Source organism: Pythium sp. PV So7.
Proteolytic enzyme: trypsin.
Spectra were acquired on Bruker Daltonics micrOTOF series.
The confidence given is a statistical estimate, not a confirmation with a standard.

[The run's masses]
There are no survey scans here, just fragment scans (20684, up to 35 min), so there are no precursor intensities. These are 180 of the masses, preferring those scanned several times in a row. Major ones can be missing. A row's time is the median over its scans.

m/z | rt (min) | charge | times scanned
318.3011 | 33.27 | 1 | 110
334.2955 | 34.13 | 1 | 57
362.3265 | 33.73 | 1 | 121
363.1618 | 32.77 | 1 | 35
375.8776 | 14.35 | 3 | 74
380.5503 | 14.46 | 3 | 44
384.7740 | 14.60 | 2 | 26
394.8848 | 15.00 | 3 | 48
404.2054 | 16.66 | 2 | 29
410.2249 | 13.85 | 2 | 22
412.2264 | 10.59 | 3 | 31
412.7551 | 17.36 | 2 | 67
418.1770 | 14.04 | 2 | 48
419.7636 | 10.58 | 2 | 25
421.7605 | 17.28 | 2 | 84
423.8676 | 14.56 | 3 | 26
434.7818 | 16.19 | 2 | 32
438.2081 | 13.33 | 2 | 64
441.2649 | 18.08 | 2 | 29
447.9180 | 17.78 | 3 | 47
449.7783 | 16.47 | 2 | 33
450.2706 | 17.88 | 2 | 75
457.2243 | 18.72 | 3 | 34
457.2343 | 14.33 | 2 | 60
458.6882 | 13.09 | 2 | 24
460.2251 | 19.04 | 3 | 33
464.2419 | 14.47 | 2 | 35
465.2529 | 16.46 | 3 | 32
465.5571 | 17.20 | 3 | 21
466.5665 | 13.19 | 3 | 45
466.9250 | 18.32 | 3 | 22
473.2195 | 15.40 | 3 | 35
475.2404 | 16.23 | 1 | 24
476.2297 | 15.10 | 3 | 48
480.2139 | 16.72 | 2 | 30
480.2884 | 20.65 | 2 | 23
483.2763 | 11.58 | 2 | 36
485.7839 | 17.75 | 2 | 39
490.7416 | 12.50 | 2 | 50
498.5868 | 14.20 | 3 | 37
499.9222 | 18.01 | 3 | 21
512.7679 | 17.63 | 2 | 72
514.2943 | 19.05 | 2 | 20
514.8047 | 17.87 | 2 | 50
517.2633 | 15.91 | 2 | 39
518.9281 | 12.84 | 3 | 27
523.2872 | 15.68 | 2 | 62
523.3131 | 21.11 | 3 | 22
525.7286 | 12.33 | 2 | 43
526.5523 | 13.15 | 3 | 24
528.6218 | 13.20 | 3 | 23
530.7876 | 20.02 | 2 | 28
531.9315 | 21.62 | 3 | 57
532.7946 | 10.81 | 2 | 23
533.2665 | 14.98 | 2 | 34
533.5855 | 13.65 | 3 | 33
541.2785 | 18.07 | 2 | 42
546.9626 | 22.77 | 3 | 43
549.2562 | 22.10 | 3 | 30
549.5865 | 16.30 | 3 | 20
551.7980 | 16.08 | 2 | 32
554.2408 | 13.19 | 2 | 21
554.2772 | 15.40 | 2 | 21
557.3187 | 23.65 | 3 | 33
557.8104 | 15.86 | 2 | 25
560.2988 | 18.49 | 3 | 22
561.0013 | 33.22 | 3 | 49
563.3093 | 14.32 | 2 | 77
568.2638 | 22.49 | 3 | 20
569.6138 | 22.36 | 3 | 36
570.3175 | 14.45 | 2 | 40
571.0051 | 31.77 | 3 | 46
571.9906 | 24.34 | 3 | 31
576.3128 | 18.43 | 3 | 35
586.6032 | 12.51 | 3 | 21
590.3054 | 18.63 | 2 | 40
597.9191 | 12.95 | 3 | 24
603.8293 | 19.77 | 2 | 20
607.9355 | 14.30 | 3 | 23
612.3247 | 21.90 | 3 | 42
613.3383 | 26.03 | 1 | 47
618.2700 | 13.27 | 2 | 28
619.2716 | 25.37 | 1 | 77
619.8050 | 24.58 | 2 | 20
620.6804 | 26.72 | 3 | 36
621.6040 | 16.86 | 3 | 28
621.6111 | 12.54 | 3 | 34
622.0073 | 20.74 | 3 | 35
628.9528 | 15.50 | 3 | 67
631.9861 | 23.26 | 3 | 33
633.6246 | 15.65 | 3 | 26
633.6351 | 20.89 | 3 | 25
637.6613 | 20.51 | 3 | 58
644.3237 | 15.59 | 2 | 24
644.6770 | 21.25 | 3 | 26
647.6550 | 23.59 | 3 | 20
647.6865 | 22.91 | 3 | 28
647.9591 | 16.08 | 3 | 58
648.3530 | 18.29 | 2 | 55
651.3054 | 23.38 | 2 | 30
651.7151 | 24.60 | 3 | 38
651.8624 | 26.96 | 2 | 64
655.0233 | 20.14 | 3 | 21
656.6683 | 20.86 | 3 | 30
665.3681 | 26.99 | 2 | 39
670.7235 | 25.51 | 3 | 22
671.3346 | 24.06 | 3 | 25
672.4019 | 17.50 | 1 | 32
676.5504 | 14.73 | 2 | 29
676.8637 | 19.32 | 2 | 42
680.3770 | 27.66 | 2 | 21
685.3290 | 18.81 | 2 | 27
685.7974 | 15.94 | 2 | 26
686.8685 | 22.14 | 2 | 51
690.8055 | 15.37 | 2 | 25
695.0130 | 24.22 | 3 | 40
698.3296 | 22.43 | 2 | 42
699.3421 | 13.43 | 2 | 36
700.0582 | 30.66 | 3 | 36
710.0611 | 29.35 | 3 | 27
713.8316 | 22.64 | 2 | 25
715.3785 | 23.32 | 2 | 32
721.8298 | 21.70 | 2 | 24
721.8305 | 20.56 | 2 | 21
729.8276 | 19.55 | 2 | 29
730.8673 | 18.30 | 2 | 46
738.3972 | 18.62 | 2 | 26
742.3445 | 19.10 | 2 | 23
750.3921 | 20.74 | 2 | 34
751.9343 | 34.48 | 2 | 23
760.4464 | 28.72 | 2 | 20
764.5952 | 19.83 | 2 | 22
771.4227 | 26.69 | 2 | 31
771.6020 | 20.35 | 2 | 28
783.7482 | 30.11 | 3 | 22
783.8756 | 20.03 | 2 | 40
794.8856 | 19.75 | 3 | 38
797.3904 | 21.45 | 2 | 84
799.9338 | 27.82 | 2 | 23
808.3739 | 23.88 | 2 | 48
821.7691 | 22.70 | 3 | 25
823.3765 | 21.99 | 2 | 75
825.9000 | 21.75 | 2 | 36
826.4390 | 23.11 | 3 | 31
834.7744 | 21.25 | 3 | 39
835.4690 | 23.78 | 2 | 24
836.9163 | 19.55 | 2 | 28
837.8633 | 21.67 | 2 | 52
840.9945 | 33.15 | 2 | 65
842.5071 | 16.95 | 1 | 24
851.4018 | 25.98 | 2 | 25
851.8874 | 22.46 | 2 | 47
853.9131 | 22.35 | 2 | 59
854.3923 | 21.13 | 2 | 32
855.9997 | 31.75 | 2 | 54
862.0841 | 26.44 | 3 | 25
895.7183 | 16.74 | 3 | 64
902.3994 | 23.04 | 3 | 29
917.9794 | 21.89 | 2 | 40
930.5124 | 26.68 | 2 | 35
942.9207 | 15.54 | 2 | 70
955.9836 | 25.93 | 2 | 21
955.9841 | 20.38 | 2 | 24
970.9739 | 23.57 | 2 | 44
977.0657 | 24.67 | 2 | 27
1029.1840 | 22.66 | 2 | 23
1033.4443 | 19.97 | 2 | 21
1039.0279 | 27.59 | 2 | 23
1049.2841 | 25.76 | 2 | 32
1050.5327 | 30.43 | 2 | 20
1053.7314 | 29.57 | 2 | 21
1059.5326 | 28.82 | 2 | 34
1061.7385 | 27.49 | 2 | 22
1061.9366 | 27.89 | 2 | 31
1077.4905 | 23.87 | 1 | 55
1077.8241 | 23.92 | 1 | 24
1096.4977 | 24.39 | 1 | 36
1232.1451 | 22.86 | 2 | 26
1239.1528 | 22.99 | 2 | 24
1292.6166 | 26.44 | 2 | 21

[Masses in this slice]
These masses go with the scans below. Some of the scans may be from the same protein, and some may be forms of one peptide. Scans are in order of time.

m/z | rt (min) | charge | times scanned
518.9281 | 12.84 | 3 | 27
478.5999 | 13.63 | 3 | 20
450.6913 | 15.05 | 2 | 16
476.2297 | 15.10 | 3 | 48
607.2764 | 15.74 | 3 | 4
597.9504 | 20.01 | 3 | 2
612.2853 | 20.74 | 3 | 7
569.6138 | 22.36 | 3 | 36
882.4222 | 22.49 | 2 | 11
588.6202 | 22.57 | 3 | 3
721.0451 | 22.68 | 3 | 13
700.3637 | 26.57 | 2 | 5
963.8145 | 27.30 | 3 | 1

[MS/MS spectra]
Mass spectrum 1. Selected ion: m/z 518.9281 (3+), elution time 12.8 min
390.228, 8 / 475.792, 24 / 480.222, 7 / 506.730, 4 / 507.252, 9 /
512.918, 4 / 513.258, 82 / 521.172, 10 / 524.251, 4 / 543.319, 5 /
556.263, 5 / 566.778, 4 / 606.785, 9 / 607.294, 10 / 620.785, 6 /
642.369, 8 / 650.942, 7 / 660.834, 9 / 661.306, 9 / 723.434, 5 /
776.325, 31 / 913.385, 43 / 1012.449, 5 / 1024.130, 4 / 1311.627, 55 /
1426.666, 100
Best candidate: unidentified

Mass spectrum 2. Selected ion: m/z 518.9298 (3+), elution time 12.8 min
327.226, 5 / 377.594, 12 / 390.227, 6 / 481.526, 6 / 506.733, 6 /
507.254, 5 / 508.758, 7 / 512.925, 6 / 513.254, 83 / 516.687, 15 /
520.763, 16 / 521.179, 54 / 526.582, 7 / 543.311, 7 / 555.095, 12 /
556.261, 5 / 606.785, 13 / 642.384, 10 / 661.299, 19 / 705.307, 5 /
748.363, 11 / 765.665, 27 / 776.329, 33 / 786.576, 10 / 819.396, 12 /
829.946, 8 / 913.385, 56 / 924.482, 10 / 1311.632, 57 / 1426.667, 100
Best candidate: none found

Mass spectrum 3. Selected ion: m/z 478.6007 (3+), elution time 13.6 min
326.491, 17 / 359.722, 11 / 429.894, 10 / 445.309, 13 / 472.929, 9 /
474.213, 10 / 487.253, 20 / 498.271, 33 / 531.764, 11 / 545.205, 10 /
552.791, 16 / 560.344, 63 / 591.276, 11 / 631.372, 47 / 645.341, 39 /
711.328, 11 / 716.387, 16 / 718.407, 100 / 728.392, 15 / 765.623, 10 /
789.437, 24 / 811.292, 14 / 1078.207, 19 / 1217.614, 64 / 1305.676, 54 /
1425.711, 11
Best candidate: unidentified

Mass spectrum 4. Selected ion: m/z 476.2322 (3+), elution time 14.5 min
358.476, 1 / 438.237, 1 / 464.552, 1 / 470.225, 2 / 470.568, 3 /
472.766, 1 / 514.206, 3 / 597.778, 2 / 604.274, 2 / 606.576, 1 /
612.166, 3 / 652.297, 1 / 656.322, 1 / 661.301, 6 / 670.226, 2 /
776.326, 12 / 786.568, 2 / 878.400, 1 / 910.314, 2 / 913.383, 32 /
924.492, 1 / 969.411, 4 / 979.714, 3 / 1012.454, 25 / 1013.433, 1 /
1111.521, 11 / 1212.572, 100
Best candidate: none found

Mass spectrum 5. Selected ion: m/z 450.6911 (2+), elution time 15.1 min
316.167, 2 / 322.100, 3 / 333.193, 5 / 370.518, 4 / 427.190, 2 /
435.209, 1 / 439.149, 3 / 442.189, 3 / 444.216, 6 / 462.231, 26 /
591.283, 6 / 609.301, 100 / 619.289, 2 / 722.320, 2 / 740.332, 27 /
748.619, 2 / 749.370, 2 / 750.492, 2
Best candidate: C[Carbamidomethyl]MFESAR (0.99)
Protein: Kazal-like domain-containing protein (P43SY_011392, A0AAD5LZL2, Pythium insidiosum)
Peak identities: y3 = 333.193, y4 = 462.231, y5 = 609.301, y6 = 740.332, b3 = 439.149, y3-NH3 = 316.167, y4-H2O = 444.216, y5-H2O = 591.283, y6-H2O = 722.320

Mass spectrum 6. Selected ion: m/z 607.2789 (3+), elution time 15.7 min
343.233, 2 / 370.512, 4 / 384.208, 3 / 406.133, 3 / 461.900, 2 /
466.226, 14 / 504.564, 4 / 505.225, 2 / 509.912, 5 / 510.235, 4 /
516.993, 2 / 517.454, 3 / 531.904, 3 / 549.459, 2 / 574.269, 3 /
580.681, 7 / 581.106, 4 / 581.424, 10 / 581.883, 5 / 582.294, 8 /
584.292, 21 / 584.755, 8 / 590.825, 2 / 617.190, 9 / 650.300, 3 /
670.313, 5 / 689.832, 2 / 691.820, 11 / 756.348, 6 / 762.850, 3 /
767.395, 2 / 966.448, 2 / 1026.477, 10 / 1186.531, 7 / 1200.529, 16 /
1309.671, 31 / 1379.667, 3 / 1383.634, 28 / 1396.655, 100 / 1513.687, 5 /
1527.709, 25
Best candidate: EYMPVC[Carbamidomethyl]ASDGKTYGNK (0.75)
Protein: Kazal-like domain-containing protein (P43SY_011392, A0AAD5LZL2, Pythium insidiosum), if the peptide is right
Peak identities: y5 = 582.294, y7 = 767.395, y7++ = 384.208, y11 = 1200.529, y12++ = 650.300, y13 = 1396.655, y13+++ = 466.226, y14 = 1527.709, y13-H2O++ = 689.832

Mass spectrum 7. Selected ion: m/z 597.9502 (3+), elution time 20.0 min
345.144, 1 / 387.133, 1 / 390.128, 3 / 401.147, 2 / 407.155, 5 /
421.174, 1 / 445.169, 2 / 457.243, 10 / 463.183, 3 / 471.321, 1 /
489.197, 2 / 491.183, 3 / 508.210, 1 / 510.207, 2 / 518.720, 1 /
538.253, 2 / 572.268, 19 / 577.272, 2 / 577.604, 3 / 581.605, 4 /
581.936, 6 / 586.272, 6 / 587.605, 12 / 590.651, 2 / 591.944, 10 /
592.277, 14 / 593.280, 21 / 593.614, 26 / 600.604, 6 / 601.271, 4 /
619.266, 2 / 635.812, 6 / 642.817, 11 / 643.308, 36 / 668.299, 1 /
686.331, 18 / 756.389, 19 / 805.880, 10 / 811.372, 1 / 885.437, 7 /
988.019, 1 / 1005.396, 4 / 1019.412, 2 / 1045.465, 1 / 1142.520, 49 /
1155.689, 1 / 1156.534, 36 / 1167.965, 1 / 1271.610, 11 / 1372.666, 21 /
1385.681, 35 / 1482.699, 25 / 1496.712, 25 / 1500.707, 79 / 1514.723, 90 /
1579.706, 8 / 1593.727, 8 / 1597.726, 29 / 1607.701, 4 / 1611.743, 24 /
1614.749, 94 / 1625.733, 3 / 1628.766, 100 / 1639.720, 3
Best candidate: YNETK[Methyl]PC[Carbamidomethyl]ELADYFK (0.70); alternatively YNE[Methyl]TKPC[Carbamidomethyl]ELADYFK (0.15)
Positional isomers that this scan does not fully resolve.
Protein: Elicitin (ELI025, A0A0E4BYN6, Pythium insidiosum)
Peak identities (best match): y3 = 457.243, y4 = 572.268, y5 = 643.308, y6 = 756.389, y7 = 885.437, y8 = 1045.465, y9 = 1142.520, y10++ = 642.817, y11 = 1385.681, y12 = 1514.723, y13 = 1628.766, b3 = 407.155, b4 = 508.210, b8++ = 518.720, b11++ = 668.299, y12-H2O = 1496.712, y13-NH3 = 1611.743, y13-H2O++ = 805.880, b3-NH3 = 390.128, b4-NH3 = 491.183, b8-NH3 = 1019.412, b8-NH3++ = 510.207, precursor-H2O+++ = 591.944, precursor-NH3+++ = 592.277, int PC[Carbamidomethyl]E = 387.133

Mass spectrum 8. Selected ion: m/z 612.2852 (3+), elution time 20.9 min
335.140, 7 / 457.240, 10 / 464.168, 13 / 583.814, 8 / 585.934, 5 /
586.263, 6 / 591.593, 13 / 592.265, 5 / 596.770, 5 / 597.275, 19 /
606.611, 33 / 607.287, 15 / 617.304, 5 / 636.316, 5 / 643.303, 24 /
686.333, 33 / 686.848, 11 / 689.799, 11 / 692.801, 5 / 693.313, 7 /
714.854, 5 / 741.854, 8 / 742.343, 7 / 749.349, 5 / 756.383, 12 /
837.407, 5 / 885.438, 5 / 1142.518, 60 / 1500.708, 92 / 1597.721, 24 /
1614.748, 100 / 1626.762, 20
Best candidate: [Carbamidomethyl]-YNETKPC[Carbamidomethyl]ELADYFK (0.85)
Protein: Elicitin (ELI025, A0A0E4BYN6, Pythium insidiosum)
Peak identities: y3 = 457.240, y5 = 643.303, y6 = 756.383, y7 = 885.438, y9 = 1142.518, y11++ = 686.333, y12 = 1500.708, y13 = 1614.748, b2 = 335.140, b5 = 693.313, b9++ = 596.770, b11++ = 689.799, y12-H2O++ = 741.854, y12-NH3++ = 742.343, y13-NH3 = 1597.721, precursor-NH3+++ = 606.611

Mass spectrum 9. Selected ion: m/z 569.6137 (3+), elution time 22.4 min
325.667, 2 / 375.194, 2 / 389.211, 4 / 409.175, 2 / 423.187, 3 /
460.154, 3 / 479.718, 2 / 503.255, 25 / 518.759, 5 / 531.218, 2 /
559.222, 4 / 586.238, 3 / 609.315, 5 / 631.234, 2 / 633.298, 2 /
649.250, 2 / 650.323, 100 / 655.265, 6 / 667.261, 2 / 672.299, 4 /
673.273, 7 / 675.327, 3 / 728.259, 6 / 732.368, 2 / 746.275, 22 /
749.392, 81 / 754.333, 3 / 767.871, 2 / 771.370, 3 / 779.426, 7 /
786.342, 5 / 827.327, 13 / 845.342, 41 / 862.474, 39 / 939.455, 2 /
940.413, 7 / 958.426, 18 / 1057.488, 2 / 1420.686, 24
Best candidate: ATNPSDC[Carbamidomethyl]VLVFNDVR (0.99)
Protein: Elicitin (ELI025, A0A0E4BYN6, Pythium insidiosum)
Peak identities: y3 = 389.211, y4 = 503.255, y5 = 650.323, y5++ = 325.667, y6 = 749.392, y6++ = 375.194, y7 = 862.474, y12 = 1420.686, y13++ = 767.871, b6 = 586.238, b7 = 746.275, b8 = 845.342, b9 = 958.426, b10 = 1057.488, y5-NH3 = 633.298, y6-NH3 = 732.368, b7-H2O = 728.259, b8-H2O = 827.327, b9-H2O = 940.413, int PSDC[Carbamidomethyl]VL = 672.299

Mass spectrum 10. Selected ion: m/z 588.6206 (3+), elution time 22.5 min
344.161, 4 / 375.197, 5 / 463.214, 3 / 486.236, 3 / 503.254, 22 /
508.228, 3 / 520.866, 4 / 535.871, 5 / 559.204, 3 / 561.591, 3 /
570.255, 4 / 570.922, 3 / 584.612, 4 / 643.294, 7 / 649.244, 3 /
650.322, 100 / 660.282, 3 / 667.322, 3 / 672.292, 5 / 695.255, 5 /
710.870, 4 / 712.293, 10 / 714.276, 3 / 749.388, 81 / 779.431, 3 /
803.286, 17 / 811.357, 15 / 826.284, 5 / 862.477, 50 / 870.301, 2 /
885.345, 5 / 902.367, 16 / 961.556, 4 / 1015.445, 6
Best candidate: [Carbamidomethyl]-ATNPSDC[Carbamidomethyl]VLVFNDVR (0.35)
Protein: Elicitin (ELI025, A0A0E4BYN6, Pythium insidiosum), if the peptide is right
Peak identities: y4 = 503.254, y5 = 650.322, y6 = 749.388, y6++ = 375.197, y7 = 862.477, y8 = 961.556, b3 = 344.161, b7 = 803.286, b8 = 902.367, b9 = 1015.445, y4-NH3 = 486.236, b8-NH3 = 885.345

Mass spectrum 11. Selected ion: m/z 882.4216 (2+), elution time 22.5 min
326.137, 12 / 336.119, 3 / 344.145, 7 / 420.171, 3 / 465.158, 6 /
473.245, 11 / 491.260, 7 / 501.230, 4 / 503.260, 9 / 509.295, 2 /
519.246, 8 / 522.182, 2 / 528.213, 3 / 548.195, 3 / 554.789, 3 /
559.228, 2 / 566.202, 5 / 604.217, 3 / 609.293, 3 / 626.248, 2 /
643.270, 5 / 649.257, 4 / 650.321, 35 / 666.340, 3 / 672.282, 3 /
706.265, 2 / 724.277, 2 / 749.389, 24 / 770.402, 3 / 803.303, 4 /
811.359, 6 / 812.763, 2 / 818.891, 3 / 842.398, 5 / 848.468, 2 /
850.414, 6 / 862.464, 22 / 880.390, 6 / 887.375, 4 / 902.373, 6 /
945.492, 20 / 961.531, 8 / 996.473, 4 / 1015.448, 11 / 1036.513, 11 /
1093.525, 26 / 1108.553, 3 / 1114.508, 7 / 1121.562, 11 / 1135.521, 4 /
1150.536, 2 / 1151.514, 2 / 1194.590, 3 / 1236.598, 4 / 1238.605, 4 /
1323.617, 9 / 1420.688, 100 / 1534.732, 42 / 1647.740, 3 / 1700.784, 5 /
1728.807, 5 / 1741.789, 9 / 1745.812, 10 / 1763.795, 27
Compared with scan 9, the neutral mass is about 57.01 Da heavier. The peaks in common include that scan's y4, y5, y6, y7 and y12. Moved by the same mass: that scan's b7 to 803.303, b9 to 1015.448, b10 to 1114.508.
Best candidate: [Carbamidomethyl]-ATNPSDC[Carbamidomethyl]VLVFNDVR (0.70)
Protein: Elicitin (ELI025, A0A0E4BYN6, Pythium insidiosum), if the peptide is right
Peak identities: y4 = 503.260, y5 = 650.321, y6 = 749.389, y7 = 862.464, y8 = 961.531, y9 = 1121.562, y10 = 1236.598, y11 = 1323.617, y12 = 1420.688, y13 = 1534.732, b6 = 643.270, b7 = 803.303, b8 = 902.373, b9 = 1015.448, b10 = 1114.508, b6-NH3 = 626.248

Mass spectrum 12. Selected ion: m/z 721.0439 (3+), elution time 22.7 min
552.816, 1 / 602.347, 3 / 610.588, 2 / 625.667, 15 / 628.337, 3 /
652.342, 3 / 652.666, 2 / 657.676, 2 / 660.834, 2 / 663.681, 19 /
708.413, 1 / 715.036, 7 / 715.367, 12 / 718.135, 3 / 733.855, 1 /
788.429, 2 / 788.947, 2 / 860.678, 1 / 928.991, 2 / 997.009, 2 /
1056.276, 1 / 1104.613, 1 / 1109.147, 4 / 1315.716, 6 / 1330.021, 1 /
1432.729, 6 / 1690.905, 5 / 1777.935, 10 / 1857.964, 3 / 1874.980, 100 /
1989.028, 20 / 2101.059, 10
Against scan 9, this peptide measures about 454.29 Da heavier. Moved by the same mass, divided by the ion's charge: that scan's y5 to 1104.613 (y9 here), y5++ to 552.816 (y9++ here), y6++ to 602.347 (y10++ here), y12 to 1874.980 (y16 here).
Best candidate: ATNPSDC[Carbamidomethyl]VLVFNDVRLNVK (0.90)
Protein: Elicitin (ELI025, A0A0E4BYN6, Pythium insidiosum)
Peak identities: y9 = 1104.613, y9++ = 552.816, y10++ = 602.347, y12++ = 708.413, y13++ = 788.429, y14 = 1690.905, y15 = 1777.935, y16 = 1874.980, y16+++ = 625.667, y17 = 1989.028, y17+++ = 663.681, y16-NH3 = 1857.964, y16-H2O++ = 928.991, precursor-H2O+++ = 715.036, precursor-NH3+++ = 715.367

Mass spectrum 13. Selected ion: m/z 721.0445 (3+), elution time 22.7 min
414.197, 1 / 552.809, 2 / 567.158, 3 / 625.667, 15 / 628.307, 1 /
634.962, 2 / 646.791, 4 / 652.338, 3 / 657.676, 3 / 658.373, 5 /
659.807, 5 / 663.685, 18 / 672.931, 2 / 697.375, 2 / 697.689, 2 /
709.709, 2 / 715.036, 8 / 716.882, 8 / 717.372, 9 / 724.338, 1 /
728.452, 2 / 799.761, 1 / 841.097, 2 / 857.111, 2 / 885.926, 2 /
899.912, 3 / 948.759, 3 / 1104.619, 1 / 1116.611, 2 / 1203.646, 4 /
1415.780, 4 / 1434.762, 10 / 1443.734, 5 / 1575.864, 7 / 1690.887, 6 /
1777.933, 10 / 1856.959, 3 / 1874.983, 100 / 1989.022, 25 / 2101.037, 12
Same precursor as scan 12 and at about the same time. The peaks in common include scan 12's y9, y9++, y14, y15, y16, y16+++ and y17.
Best candidate: ATNPSDC[Carbamidomethyl]VLVFNDVRLNVK (0.90)
Protein: Elicitin (ELI025, A0A0E4BYN6, Pythium insidiosum)
Peak identities: y9 = 1104.619, y9++ = 552.809, y13 = 1575.864, y14 = 1690.887, y15 = 1777.933, y16 = 1874.983, y16+++ = 625.667, y17 = 1989.022, y16-H2O = 1856.959, precursor-H2O+++ = 715.036

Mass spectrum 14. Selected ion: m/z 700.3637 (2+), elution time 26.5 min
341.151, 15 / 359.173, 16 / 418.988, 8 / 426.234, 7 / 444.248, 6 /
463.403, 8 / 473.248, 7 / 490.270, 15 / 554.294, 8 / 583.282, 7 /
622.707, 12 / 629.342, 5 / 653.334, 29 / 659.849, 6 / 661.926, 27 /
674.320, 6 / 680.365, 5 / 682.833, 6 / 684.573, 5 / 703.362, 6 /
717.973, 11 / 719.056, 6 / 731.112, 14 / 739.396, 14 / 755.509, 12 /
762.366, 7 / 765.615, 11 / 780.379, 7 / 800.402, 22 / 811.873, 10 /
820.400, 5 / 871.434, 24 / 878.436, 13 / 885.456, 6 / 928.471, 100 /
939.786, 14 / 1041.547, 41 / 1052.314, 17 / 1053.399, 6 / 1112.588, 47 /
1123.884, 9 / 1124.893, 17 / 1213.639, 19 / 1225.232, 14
Best candidate: WTALGAFYPFAR (0.99)
Protein: alpha-glucosidase (P43SY_005707, A0AAD5QAT4, Pythium insidiosum)
Peak identities: y4 = 490.270, y5 = 653.334, y6 = 800.402, y7 = 871.434, y8 = 928.471, y9 = 1041.547, y10 = 1112.588, y11 = 1213.639, b3 = 359.173, y4-NH3 = 473.248

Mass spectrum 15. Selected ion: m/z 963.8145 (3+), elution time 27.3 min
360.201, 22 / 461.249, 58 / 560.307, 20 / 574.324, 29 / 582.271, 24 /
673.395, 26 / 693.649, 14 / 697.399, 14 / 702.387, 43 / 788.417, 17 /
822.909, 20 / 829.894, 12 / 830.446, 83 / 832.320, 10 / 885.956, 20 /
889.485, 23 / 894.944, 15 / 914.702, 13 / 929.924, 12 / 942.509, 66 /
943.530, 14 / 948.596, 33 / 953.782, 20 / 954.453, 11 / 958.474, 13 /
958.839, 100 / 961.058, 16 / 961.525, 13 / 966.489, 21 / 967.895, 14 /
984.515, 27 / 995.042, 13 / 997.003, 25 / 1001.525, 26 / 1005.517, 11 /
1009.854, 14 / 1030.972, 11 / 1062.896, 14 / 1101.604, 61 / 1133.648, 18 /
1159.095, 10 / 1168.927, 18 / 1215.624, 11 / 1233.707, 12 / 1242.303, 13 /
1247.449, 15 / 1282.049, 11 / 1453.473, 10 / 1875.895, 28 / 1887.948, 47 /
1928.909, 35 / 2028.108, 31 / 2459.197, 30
Best candidate: unassigned

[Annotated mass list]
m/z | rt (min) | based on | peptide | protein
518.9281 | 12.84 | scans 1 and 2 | unknown | -
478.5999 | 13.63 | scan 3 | unknown | -
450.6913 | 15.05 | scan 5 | C[Carbamidomethyl]MFESAR | Kazal-like domain-containing protein (A0AAD5LZL2)
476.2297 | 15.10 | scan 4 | unknown | -
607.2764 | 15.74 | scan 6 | EYMPVC[Carbamidomethyl]ASDGKTYGNK (uncertain) | Kazal-like domain-containing protein (A0AAD5LZL2), if the peptide is right
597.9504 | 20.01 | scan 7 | YNETK[Methyl]PC[Carbamidomethyl]ELADYFK (site uncertain) | ELI025
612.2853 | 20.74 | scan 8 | [Carbamidomethyl]-YNETKPC[Carbamidomethyl]ELADYFK | ELI025
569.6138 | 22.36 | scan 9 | ATNPSDC[Carbamidomethyl]VLVFNDVR | ELI025
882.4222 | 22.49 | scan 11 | [Carbamidomethyl]-ATNPSDC[Carbamidomethyl]VLVFNDVR (uncertain) | ELI025, if the peptide is right
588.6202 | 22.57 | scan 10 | [Carbamidomethyl]-ATNPSDC[Carbamidomethyl]VLVFNDVR (only a guess) | ELI025, if the peptide is right
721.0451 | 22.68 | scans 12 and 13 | ATNPSDC[Carbamidomethyl]VLVFNDVRLNVK | ELI025
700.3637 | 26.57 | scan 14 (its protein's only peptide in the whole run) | WTALGAFYPFAR | alpha-glucosidase (A0AAD5QAT4) (rests on one peptide)
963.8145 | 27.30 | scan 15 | unknown | -

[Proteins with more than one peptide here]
- Scans 7, 8, 9, 12 and 13: 3 peptides of Elicitin (ELI025, A0A0E4BYN6, Pythium insidiosum). These scans cover residues 21-34 and 85-103 of its 112 residues. Scans 10 and 11 may belong here too.